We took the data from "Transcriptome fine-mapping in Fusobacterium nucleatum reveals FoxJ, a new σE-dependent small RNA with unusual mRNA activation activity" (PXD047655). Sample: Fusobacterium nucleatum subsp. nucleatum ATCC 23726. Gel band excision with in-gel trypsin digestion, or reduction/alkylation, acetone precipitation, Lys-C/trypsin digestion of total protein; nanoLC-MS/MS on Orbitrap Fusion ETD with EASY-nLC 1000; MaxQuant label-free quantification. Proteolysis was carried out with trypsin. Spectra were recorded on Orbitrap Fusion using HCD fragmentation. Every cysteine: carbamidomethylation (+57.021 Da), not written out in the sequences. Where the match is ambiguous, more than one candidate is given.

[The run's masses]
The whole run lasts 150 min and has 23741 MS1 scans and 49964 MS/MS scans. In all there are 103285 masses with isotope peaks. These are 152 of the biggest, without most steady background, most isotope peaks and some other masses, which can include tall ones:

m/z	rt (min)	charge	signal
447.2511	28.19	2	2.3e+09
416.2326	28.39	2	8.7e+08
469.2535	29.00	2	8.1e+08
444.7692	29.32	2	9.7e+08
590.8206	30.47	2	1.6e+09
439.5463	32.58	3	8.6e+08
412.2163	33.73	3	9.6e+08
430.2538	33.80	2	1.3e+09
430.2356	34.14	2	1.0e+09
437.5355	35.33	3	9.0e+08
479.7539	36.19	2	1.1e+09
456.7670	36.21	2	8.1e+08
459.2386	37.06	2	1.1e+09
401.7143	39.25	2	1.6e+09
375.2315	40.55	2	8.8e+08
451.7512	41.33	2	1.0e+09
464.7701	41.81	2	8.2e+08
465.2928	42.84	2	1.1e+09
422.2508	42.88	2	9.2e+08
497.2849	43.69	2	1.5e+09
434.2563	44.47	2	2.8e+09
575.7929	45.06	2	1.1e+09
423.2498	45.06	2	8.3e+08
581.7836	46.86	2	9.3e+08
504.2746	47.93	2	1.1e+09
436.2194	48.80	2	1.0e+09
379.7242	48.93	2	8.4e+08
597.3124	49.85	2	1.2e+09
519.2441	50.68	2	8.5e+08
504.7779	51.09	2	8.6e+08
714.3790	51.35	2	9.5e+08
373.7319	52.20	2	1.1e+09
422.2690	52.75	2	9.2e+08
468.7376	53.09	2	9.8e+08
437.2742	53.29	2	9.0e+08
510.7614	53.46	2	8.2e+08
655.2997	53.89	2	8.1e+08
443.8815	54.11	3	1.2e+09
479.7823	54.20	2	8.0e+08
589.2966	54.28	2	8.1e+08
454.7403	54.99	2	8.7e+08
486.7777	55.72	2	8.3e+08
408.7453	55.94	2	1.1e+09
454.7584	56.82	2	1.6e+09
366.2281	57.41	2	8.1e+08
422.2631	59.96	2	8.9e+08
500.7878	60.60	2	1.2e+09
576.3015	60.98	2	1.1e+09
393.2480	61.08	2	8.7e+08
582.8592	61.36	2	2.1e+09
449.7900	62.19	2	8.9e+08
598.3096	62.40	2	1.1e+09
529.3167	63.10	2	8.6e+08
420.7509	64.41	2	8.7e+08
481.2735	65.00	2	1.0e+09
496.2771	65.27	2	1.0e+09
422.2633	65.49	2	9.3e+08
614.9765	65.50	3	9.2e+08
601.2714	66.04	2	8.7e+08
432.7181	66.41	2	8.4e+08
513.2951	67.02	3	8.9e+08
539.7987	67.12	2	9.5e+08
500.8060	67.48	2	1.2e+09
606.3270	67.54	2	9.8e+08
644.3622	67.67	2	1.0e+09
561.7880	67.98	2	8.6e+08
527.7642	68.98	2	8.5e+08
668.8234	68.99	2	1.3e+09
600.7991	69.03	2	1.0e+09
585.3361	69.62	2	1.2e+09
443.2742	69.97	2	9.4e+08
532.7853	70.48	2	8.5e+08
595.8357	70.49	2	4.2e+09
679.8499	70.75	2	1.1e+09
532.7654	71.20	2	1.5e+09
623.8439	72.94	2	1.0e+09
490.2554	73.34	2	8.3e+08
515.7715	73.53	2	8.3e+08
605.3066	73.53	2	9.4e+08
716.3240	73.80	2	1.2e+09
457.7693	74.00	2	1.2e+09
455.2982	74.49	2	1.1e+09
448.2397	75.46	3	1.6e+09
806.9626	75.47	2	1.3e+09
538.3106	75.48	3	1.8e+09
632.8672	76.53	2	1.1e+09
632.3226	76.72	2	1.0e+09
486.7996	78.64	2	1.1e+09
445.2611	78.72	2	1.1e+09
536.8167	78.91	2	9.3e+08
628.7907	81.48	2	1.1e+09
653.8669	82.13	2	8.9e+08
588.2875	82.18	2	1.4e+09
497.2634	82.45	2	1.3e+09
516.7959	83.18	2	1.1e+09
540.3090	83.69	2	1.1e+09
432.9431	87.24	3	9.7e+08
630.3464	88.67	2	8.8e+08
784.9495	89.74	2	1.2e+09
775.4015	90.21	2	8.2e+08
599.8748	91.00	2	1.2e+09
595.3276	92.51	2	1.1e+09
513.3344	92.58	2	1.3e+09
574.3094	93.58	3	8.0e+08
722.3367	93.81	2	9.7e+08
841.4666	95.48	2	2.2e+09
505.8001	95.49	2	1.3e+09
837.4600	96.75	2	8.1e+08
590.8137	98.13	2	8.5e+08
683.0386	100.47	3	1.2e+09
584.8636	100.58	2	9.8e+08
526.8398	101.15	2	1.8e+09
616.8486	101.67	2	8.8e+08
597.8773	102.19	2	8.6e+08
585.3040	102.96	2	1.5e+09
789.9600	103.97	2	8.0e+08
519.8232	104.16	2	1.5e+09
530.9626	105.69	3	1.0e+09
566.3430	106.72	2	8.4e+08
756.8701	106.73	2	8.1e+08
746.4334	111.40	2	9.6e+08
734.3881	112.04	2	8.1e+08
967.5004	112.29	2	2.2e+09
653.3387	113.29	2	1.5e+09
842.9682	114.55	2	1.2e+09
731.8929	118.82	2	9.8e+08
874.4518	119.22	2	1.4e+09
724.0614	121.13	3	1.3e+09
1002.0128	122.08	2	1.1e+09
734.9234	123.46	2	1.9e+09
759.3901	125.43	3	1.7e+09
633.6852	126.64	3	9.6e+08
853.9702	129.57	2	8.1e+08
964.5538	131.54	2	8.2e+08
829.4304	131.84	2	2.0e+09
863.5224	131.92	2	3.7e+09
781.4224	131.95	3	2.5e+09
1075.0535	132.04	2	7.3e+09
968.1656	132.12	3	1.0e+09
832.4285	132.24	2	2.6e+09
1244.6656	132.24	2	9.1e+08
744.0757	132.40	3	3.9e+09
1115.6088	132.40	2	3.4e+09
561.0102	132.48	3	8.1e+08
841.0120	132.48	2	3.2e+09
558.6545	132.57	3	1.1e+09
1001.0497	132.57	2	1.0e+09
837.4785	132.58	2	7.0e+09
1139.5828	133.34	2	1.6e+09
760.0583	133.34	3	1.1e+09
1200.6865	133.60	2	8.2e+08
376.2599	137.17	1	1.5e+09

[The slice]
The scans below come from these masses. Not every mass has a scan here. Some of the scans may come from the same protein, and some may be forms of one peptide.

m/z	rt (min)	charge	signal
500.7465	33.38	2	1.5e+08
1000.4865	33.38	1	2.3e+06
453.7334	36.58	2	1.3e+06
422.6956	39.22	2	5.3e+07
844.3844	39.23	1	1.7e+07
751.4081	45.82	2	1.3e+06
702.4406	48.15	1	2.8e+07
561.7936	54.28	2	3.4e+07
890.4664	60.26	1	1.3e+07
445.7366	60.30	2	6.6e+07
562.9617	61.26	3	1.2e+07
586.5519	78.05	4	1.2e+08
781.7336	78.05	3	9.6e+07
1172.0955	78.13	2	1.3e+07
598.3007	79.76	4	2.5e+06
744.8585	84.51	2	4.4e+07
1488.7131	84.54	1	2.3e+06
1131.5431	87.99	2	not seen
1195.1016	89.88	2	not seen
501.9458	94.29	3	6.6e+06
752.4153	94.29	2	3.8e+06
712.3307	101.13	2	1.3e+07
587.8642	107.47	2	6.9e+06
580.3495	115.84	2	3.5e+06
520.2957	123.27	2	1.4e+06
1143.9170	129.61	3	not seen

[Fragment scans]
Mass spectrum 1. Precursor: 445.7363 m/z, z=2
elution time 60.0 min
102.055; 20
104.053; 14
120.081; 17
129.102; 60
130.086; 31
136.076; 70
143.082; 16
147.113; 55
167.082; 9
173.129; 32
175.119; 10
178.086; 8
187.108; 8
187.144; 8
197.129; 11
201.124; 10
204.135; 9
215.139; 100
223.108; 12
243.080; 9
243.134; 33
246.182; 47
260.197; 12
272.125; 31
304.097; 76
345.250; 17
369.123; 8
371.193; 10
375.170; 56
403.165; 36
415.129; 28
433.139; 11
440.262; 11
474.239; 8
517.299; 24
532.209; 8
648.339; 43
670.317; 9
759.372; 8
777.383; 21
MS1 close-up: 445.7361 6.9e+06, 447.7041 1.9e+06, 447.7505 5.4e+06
Fragment ions: 215.139 a2, 304.097 internal-MGD, 129.102 y1-18, 147.113 y1, 246.182 y2, 648.339 y6, 403.165 internal-MGDV, 243.134 b2, 130.086 y1-17, 272.125 internal-GDV, 517.299 y5, 777.383 y7, 102.055 E immonium, 345.250 y3, 104.053 M immonium, 433.139 internal-EMGD, 371.193 internal-GDVV, 759.372 y7-18
Hits:
- LEMGDVVK: firm

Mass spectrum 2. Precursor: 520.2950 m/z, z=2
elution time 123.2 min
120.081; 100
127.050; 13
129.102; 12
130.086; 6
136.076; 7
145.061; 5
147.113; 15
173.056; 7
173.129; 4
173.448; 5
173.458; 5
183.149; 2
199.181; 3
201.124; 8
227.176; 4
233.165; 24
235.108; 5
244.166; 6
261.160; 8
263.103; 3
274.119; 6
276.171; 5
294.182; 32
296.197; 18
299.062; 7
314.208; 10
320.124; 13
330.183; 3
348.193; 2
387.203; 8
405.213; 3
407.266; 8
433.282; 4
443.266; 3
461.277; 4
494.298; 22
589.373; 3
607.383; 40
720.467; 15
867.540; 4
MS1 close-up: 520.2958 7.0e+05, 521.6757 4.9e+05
Fragment ions: 120.081 F immonium, 607.383 y5, 294.182 y2, 233.165 internal-FI-28, 494.298 y4, 296.197 internal-ILS-18, 720.467 y6, 147.113 y1, 320.124 b3, 129.102 y1-18, 314.208 internal-ILS, 201.124 internal-LS, 407.266 y3, 261.160 internal-FI, 173.056 b2, 130.086 y1-17, 235.108 internal-DF-28, 276.171 y2-18, 145.061 a2, 461.277 internal-FILS, 173.129 internal-LS-28, 227.176 internal-IL, 867.540 y7, 263.103 internal-DF, 589.373 y5-18, 330.183 internal-SLF-18, 199.181 internal-IL-28, 348.193 internal-SLF
Hits:
- GDFILSLFK: firm

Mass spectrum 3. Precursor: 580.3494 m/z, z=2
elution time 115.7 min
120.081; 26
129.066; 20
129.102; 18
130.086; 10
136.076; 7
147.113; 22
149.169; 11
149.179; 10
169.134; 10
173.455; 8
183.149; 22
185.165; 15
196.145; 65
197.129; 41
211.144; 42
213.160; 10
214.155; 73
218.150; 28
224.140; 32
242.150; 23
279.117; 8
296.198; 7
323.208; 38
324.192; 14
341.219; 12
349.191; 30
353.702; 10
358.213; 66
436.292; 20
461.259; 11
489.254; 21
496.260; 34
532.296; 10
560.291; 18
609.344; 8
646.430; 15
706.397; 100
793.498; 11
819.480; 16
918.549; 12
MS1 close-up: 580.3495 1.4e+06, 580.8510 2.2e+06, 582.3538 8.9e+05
Fragment ions: 706.397 y6, 214.155 a2, 358.213 internal-PLF, 211.144 internal-IP, 323.208 b3-18, 496.260 y4, 224.140 b2-18, 349.191 y3, 218.150 y2, 120.081 F immonium, 242.150 b2, 147.113 y1, 183.149 internal-IP-28, 489.254 internal-PLFM, 436.292 b4-18, 129.102 y1-18, 560.291 internal-PLFMA, 819.480 y7, 646.430 b6-18, 185.165 internal-IV-28, 324.192 b3-17, 918.549 y8, 341.219 b3, 793.498 b7-18, 130.086 y1-17, 213.160 internal-IV, 353.702 y6(2+), 609.344 y5, 279.117 internal-FM
Hits:
- QIVIPLFMAK: firm

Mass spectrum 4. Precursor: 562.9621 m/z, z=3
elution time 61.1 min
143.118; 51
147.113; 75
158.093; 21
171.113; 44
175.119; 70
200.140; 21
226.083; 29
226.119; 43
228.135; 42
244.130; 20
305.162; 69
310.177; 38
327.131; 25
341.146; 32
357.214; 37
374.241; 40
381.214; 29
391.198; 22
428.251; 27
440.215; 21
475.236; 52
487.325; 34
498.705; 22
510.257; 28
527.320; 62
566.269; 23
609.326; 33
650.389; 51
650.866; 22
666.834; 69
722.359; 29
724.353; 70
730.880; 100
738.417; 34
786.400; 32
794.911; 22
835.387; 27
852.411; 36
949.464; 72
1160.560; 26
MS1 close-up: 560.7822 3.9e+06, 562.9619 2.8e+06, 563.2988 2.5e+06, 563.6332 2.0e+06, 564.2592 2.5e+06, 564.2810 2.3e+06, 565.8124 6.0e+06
Fragment ions: 147.113 y1, 949.464 y8, 724.353 y6, 527.320 b5, 475.236 y8(2+), 143.118 a2, 171.113 b2, 226.119 internal-PQ, 310.177 y2, 357.214 internal-IKD, 852.411 y7, 738.417 b7, 609.326 y5, 341.146 internal-PQD, 381.214 y3, 510.257 y4, 428.251 internal-AIKD, 835.387 y7-17, 1160.560 y10, 327.131 internal-DPN, 440.215 internal-PQDV, 244.130 internal-KD
Hits:
- VAIKDPNPQDVEAYK: firm

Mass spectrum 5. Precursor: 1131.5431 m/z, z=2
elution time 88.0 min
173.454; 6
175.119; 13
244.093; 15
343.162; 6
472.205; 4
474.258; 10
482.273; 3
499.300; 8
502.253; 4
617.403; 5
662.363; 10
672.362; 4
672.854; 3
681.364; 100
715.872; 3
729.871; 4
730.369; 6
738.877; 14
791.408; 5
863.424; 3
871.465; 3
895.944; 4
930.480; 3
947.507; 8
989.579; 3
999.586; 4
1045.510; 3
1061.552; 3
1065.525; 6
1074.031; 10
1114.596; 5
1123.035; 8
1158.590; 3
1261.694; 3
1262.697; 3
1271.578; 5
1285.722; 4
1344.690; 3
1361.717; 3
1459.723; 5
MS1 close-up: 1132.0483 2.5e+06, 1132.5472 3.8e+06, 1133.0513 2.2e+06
Fragment ions: 681.364 y11(2+), 244.093 b2, 738.877 y12(2+), 175.119 y1, 662.363 y5, 1074.031 y17(2+), 499.300 y4, 947.507 y7, 1123.035 precursor-17(2+), 343.162 b3, 730.369 y12-17(2+), 1065.525 y17-17(2+), 791.408 y6, 1459.723 y12-17, 472.205 b4, 729.871 y12-18(2+), 672.362 y11-18(2+), 895.944 y14(2+), 482.273 y4-17, 1158.590 y9-17, 672.854 y11-17(2+), 930.480 y7-17, 1045.510 y8-17, 1361.717 y11, 1344.690 y11-17
Hits:
- DQVEQWN[Deamidated]SVLDREYPNLR: firm

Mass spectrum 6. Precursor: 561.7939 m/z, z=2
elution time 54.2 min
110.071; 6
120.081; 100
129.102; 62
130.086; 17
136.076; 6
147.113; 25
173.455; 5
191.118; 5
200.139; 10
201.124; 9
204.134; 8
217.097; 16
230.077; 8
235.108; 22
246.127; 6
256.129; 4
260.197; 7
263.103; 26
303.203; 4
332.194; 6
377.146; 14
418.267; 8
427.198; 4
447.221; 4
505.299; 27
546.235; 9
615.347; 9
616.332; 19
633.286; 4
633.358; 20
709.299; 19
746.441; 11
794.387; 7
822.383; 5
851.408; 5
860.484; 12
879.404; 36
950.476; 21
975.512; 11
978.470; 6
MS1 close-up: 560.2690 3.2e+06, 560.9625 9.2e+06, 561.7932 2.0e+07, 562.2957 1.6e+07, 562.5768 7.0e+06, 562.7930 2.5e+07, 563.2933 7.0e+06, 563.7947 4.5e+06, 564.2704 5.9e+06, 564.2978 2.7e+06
Fragment ions: 120.081 F immonium, 129.102 y1-18, 505.299 y5, 263.103 b2, 147.113 y1, 235.108 a2, 633.358 y6, 616.332 y6-17, 130.086 y1-17, 377.146 b3, 860.484 y8, 975.512 y9, 746.441 y7, 615.347 y6-18, 418.267 y4, 230.077 internal-DN, 260.197 y2
Hits:
- FDNIQSGTLK: firm

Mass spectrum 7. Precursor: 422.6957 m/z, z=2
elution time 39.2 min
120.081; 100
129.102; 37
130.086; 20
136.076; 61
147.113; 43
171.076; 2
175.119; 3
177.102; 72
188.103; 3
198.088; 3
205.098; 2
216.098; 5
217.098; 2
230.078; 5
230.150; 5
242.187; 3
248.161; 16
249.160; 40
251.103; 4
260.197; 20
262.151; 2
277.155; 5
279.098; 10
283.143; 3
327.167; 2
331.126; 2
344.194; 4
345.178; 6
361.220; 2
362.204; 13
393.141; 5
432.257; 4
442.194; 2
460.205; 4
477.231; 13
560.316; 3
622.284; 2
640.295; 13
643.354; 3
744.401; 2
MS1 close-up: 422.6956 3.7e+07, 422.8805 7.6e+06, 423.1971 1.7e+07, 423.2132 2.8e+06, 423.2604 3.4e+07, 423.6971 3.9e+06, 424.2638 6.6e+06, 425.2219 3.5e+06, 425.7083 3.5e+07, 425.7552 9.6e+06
Fragment ions: 120.081 F immonium, 177.102 a2, 136.076 Y immonium, 147.113 y1, 129.102 y1-18, 130.086 y1-17, 248.161 y2, 477.231 y4, 640.295 y5, 362.204 y3, 279.098 internal-YD, 345.178 y3-17, 216.098 internal-NT, 230.150 y2-18, 230.078 internal-DN, 393.141 internal-YDN, 251.103 internal-YD-28, 344.194 y3-18, 460.205 y4-17, 188.103 internal-NT-28, 198.088 internal-NT-18, 205.098 b2, 331.126 internal-DNT, 622.284 y5-18
Hits:
- GFYDNTK: good

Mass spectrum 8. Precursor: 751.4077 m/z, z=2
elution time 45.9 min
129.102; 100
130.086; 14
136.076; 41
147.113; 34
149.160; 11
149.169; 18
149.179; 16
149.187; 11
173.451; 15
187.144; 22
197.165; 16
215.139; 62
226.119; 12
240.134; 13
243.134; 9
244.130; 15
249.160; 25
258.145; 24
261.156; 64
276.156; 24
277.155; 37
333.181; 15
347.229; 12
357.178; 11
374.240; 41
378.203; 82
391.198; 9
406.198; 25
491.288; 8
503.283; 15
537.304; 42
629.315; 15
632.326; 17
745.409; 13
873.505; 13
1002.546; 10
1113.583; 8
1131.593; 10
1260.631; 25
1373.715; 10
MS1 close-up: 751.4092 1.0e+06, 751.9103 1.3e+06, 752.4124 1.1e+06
Fragment ions: 129.102 y1-18, 147.113 y1, 1260.631 y10, 276.156 y2, 258.145 y2-18, 632.326 y5, 503.283 y4, 629.315 b5, 130.086 y1-17, 745.409 y6, 873.505 y7, 357.178 internal-IEN, 1131.593 y9, 1002.546 y8, 1373.715 y11, 1113.583 b9
Hits:
- KIEEEKIENIEK: firm

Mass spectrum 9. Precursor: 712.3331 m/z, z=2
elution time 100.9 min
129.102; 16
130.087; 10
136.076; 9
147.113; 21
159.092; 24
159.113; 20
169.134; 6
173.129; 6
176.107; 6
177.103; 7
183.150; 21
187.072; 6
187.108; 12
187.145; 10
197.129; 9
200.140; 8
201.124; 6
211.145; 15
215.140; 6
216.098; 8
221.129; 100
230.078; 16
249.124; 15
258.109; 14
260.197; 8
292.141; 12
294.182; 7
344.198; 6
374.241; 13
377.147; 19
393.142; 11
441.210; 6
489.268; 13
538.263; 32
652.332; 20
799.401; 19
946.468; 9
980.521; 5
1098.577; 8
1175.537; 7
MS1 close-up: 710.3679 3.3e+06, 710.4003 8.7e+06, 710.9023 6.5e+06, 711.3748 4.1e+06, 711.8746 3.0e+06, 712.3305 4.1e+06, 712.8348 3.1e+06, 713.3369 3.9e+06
Fragment ions: 221.129 a2, 147.113 y1, 652.332 y5, 377.147 internal-FND, 799.401 y6, 129.102 y1-18, 230.078 internal-ND, 249.124 b2, 374.241 y3, 489.268 y4, 393.142 internal-YDN, 130.087 y1-17, 136.076 Y immonium, 946.468 y7, 260.197 y2, 1175.537 y9
Hits:
- TFNDFFYDNLK: firm

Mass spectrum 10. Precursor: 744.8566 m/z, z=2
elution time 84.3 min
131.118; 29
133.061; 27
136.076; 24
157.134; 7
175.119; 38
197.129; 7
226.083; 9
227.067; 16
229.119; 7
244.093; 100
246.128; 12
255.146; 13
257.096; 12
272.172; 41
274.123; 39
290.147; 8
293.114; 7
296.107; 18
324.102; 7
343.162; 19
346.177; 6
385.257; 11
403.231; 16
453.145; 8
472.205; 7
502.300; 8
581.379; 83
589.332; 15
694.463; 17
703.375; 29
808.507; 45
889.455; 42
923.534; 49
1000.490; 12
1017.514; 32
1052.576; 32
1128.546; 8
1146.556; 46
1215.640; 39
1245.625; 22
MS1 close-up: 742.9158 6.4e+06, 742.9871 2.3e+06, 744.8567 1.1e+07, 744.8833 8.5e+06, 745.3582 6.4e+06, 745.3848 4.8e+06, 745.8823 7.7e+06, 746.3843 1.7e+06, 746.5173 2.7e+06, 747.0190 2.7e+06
Against scan 5, this peptide measures about 773.37 Da lighter. The peaks in common include that scan's b2, b3, b4 and y1.
Fragment ions: 244.093 b2, 1146.556 y9, 889.455 y7, 175.119 y1, 1017.514 y8, 703.375 y6, 1245.625 y10, 343.162 b3, 227.067 b2-17, 403.231 y3, 589.332 y5, 1000.490 y8-17, 226.083 b2-18, 1128.546 y9-18, 502.300 y4, 290.147 y2, 229.119 internal-VE, 472.205 b4
Hits:
- DQVEQWNSVLDR: firm
Probable co-eluting peptide: LCYENNIPVIPR, 2+, precursor 744.39. Ions: 272.172 y2, 274.123 b2, 385.257 y3, 581.379 y5, 694.463 y6, 808.507 y7

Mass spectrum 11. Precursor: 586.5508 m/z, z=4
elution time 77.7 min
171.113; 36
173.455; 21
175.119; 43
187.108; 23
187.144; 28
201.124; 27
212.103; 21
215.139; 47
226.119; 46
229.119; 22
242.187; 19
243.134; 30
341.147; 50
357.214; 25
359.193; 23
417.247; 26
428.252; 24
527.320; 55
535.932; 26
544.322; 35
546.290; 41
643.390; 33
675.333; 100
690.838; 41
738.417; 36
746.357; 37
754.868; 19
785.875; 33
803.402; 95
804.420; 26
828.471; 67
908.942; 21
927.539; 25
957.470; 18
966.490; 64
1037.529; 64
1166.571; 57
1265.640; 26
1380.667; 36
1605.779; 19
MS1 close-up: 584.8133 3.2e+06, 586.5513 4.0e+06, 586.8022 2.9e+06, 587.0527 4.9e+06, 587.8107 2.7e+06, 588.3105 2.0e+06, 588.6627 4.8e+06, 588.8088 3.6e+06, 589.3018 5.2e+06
Compared with scan 4, the neutral mass is about 656.31 Da heavier. Recurring here: that scan's b2, b5 and b7. Moved by the same mass: that scan's y2 to 966.490 (y7 here), y3 to 1037.529 (y8 here), y4 to 1166.571 (y9 here), y5 to 1265.640 (y10 here), y6 to 1380.667 (y11 here).
Fragment ions: 675.333 y5, 1037.529 y8, 966.490 y7, 1166.571 y9, 527.320 b5, 341.147 internal-PQD, 215.139 internal-EL-28, 226.119 internal-PQ, 175.119 y1, 546.290 y4, 690.838 y11(2+), 746.357 y12-17(2+), 1380.667 y11, 738.417 b7, 171.113 b2, 243.134 internal-EL, 201.124 internal-VE-28, 535.932 y13(3+), 1265.640 y10, 417.247 y3, 357.214 internal-IKD, 428.252 internal-AIKD, 229.119 internal-VE, 908.942 y15(2+), 212.103 internal-PN, 242.187 internal-IK, 1605.779 y13, 754.868 y12(2+)
Hits:
- VAIKDPNPQDVEAYKEELER: firm

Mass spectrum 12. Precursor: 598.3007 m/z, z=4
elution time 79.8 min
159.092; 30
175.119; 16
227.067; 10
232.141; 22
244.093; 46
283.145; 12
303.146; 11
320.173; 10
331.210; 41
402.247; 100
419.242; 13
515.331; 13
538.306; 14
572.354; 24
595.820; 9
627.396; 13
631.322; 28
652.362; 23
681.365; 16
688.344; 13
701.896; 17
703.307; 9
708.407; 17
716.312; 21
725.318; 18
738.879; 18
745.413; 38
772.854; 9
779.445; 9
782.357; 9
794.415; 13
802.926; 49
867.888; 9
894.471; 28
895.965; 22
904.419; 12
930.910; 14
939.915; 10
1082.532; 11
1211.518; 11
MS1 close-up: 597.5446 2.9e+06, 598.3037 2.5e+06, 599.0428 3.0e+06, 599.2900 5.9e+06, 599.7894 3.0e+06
Relative to scan 5, this peptide measures about 128.10 Da heavier. Recurring here: scan 5's b2. Shifted by that mass, divided by the ion's charge: that scan's y4 to 627.396 (y5 here), y11(2+) to 745.413 (y12(2+) here), y12(2+) to 802.926 (y13(2+) here).
Fragment ions: 802.926 y13(2+), 244.093 b2, 745.413 y12(2+), 159.092 W immonium, 652.362 y10(2+), 895.965 y14(2+), 701.896 y11(2+), 538.306 y8(2+), 794.415 y13-17(2+), 627.396 y5, 227.067 b2-17, 595.820 y9(2+)
Hits:
- DQVEQWN[Deamidated]SVLDREYPNLRK: firm

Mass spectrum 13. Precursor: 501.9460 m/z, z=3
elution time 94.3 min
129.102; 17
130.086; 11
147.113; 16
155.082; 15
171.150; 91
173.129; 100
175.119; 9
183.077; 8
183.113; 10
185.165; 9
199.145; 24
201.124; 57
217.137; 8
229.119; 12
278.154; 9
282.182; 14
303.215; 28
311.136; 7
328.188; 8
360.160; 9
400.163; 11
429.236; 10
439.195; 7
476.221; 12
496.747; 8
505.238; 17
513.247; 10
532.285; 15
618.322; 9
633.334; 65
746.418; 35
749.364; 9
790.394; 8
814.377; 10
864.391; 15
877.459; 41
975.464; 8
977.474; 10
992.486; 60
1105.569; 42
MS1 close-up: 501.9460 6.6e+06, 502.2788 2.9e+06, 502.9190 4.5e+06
Fragment ions: 173.129 internal-VT-28, 171.150 a2, 633.334 y5, 992.486 y8, 201.124 internal-VT, 1105.569 y9, 877.459 y7, 746.418 y6, 303.215 y2, 199.145 b2, 129.102 y1-18, 147.113 y1, 532.285 y4, 282.182 b3-18, 229.119 internal-ID, 130.086 y1-17, 183.113 internal-VT-18, 429.236 internal-TVID, 360.160 internal-IDM, 328.188 internal-VID, 975.464 y8-17, 496.747 y8(2+)
Hits:
- VVTVIDMITNDRK: firm

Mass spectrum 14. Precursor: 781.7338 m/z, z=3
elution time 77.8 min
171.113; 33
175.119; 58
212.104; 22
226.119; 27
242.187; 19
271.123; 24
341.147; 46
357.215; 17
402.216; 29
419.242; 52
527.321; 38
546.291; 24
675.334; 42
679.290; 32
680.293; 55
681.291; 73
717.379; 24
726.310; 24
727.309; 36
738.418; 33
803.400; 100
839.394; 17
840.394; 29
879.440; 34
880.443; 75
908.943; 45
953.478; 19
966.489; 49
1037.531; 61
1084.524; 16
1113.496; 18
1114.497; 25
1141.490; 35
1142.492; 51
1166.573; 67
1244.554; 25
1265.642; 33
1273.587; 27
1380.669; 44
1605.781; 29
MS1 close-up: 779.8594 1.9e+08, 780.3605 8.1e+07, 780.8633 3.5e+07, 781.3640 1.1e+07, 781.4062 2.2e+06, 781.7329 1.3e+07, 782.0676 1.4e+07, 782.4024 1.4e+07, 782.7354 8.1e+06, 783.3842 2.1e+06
Same neutral mass as scan 11, in a different charge state and at about the same time. Shared peaks include that scan's y5, y7, y8, y9, y10, y11, y13 and y15(2+).
Fragment ions: 803.400 y13(2+), 1166.573 y9, 1037.531 y8, 175.119 y1, 966.489 y7, 341.147 internal-PQD, 908.943 y15(2+), 1380.669 y11, 675.334 y5, 527.321 b5, 1265.642 y10, 738.418 b7, 171.113 b2, 1605.781 y13, 402.216 y6(2+), 226.119 internal-PQ, 546.291 y4, 212.104 internal-PN, 242.187 internal-IK, 357.215 internal-IKD
Hits:
- VAIKDPNPQDVEAYKEELER: firm

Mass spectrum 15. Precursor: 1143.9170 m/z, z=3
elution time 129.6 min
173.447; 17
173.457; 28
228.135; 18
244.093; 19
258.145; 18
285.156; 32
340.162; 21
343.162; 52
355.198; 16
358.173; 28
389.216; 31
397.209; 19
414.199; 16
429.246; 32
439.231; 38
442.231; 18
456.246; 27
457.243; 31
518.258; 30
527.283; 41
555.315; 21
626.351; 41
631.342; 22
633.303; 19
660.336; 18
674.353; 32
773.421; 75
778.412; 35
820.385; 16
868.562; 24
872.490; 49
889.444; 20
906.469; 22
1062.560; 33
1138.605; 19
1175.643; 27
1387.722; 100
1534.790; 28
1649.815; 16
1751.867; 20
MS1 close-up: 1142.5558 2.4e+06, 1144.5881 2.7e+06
Fragment ions: no ion series assigned
Hits: no peptide assigned

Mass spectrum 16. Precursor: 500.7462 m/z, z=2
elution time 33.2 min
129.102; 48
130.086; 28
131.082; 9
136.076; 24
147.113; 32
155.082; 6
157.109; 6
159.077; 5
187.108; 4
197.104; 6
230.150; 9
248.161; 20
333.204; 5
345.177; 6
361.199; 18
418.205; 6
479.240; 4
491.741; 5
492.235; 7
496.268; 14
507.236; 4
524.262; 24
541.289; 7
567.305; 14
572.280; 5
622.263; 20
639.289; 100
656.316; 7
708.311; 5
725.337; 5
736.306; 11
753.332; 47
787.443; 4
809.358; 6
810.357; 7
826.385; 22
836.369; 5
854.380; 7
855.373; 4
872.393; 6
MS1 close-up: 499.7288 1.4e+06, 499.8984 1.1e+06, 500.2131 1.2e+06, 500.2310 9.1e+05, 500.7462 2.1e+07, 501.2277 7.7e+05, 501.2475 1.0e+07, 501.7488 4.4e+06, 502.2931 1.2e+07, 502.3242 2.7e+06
Against scan 7, this peptide measures about 156.10 Da heavier. The peaks in common include scan 7's y1 and y2. Moved by the same mass: scan 7's b2 to 361.199 (b3 here).
Fragment ions: 639.289 b5, 129.102 y1-18, 753.332 b6, 147.113 y1, 130.086 y1-17, 524.262 b4, 136.076 Y immonium, 826.385 a7, 248.161 y2, 622.263 b5-17, 361.199 b3, 496.268 a4, 736.306 b6-17, 230.150 y2-18, 492.235 precursor-17(2+), 854.380 b7, 345.177 y3-17, 197.104 b2-17, 333.204 a3, 725.337 a6, 836.369 b7-18, 491.741 precursor-18(2+), 507.236 b4-17
Hits:
- RGFYDNTK: firm

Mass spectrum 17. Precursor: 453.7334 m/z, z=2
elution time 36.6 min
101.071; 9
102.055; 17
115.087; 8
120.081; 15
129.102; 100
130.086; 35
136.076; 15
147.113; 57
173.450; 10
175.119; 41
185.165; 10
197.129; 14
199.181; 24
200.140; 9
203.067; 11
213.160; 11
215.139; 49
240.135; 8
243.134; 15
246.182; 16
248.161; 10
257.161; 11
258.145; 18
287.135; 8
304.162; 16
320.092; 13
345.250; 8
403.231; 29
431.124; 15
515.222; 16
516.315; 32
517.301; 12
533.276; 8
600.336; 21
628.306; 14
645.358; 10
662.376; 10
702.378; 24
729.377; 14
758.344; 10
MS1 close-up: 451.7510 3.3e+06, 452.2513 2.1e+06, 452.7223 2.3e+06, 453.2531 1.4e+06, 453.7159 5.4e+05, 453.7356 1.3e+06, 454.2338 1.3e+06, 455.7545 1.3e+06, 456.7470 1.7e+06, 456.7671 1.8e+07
Against scan 1, the neutral mass is about 15.99 Da heavier. Shared peaks include scan 1's b2, y1, y2, y3 and y5.
Fragment ions: 129.102 y1-18, 147.113 y1, 215.139 a2, 130.086 y1-17, 600.336 y6-64, 102.055 E immonium, 246.182 y2, 243.134 b2, 729.377 y7-64, 320.092 internal-M[Oxidation]GD, 517.301 y5, 345.250 y3
Hits:
- LEM[Oxidation]GDVVK: firm

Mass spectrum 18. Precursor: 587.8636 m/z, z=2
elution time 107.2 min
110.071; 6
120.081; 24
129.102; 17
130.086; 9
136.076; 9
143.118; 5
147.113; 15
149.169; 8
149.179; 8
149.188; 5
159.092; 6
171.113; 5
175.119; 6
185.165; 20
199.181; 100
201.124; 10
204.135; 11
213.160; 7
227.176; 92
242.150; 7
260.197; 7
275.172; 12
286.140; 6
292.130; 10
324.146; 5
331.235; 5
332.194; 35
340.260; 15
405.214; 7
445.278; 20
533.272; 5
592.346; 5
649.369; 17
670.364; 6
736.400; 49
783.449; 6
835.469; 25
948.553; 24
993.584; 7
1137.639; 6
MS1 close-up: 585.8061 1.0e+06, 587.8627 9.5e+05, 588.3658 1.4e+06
Fragment ions: 199.181 a2, 227.176 b2, 736.400 y8, 332.194 y4, 835.469 y9, 948.553 y10, 120.081 F immonium, 185.165 internal-LV-28, 445.278 y5, 129.102 y1-18, 649.369 y7, 147.113 y1, 340.260 b3, 275.172 y3, 204.135 y2, 292.130 internal-SGF, 130.086 y1-17, 405.214 internal-SGFL, 242.150 internal-LGA, 213.160 internal-LV, 171.113 internal-LG, 592.346 y6, 143.118 internal-LG-28
Hits:
- ILLVSGFLGAGK: firm

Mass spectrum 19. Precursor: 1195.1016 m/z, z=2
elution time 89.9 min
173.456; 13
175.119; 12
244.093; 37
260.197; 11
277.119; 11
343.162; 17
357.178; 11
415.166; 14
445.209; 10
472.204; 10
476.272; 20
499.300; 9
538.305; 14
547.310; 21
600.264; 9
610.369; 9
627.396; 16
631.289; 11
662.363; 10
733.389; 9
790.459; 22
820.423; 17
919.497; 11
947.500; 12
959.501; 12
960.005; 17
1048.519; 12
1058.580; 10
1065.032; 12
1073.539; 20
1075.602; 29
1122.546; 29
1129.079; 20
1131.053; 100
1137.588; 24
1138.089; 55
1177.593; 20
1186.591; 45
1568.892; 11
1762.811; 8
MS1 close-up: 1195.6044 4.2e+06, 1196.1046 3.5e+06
Compared with scan 10, the neutral mass is about 900.49 Da heavier. Recurring here: that scan's b2, b3 and b4. Shifted by that mass: that scan's y1 to 1075.602 (y8 here).
Fragment ions: 1138.089 y18(2+) 13C, 1186.591 precursor-17(2+), 244.093 b2, 1075.602 y8, 1137.588 y18(2+), 790.459 y6, 1129.079 y18-17(2+), 343.162 b3, 960.005 y15(2+) 13C, 627.396 y5, 959.501 y15(2+), 919.497 y7, 357.178 internal-QVE, 472.204 b4, 1058.580 y8-17, 610.369 y5-17, 600.264 b5, 1762.811 b14
Hits:
- DQVEQWNSVLDREYPNLRK: firm

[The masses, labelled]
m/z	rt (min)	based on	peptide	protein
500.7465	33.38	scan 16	RGFYDNTK	Peptidyl-prolyl cis-trans isomerase (D5REN9)
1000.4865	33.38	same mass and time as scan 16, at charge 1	RGFYDNTK	Peptidyl-prolyl cis-trans isomerase (D5REN9)
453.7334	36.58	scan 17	LEM[Oxidation]GDVVK	Peptidyl-prolyl cis-trans isomerase (D5REN9)
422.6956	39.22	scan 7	GFYDNTK	Peptidyl-prolyl cis-trans isomerase (D5REN9)
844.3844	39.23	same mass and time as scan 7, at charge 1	GFYDNTK	Peptidyl-prolyl cis-trans isomerase (D5REN9)
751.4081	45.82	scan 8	KIEEEKIENIEK	Uncharacterized protein (D5REH2)
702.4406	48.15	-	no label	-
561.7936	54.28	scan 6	FDNIQSGTLK	Uncharacterized protein (D5REH2)
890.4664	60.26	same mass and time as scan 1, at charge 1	LEMGDVVK	Peptidyl-prolyl cis-trans isomerase (D5REN9)
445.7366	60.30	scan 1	LEMGDVVK	Peptidyl-prolyl cis-trans isomerase (D5REN9)
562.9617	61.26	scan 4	VAIKDPNPQDVEAYK	Peptidyl-prolyl cis-trans isomerase (D5REN9)
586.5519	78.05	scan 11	VAIKDPNPQDVEAYKEELER	Peptidyl-prolyl cis-trans isomerase (D5REN9)
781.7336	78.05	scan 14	VAIKDPNPQDVEAYKEELER	Peptidyl-prolyl cis-trans isomerase (D5REN9)
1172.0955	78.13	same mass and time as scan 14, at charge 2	VAIKDPNPQDVEAYKEELER	Peptidyl-prolyl cis-trans isomerase (D5REN9)
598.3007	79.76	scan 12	DQVEQWN[Deamidated]SVLDREYPNLRK	Peptidyl-prolyl cis-trans isomerase (D5REN9)
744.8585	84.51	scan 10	DQVEQWNSVLDR	Peptidyl-prolyl cis-trans isomerase (D5REN9)
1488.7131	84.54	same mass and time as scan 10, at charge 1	DQVEQWNSVLDR	Peptidyl-prolyl cis-trans isomerase (D5REN9)
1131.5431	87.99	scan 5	DQVEQWN[Deamidated]SVLDREYPNLR	Peptidyl-prolyl cis-trans isomerase (D5REN9)
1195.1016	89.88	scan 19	DQVEQWNSVLDREYPNLRK	Peptidyl-prolyl cis-trans isomerase (D5REN9)
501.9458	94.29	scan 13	VVTVIDMITNDRK	Uncharacterized protein (D5REH2)
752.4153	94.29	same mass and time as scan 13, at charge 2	VVTVIDMITNDRK	Uncharacterized protein (D5REH2)
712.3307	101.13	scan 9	TFNDFFYDNLK	CobW/P47K family protein (D5RDV3)
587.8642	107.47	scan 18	ILLVSGFLGAGK	CobW/P47K family protein (D5RDV3)
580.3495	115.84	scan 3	QIVIPLFMAK	Uncharacterized protein (D5REH2)
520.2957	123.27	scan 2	GDFILSLFK	Peptidyl-prolyl cis-trans isomerase (D5REN9)
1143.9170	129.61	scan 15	no label	-

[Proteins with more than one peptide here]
- Scans 1, 2, 4, 5, 7, 10, 11, 12, 14, 16, 17 and 19: 9 peptides of Peptidyl-prolyl cis-trans isomerase (HMPREF0397_1674, D5REN9). These scans cover residues 77-84, 173-180 and 188-235 of its 274 residues.
- Scans 3, 6, 8 and 13: 4 peptides of Uncharacterized protein (HMPREF0397_1607, D5REH2). These scans cover residues 10-21, 102-111 and 119-141 of its 161 residues.
- Scans 9 and 18: 2 peptides of CobW/P47K family protein (HMPREF0397_1388, D5RDV3). These scans cover residues 3-14 and 130-140 of its 294 residues.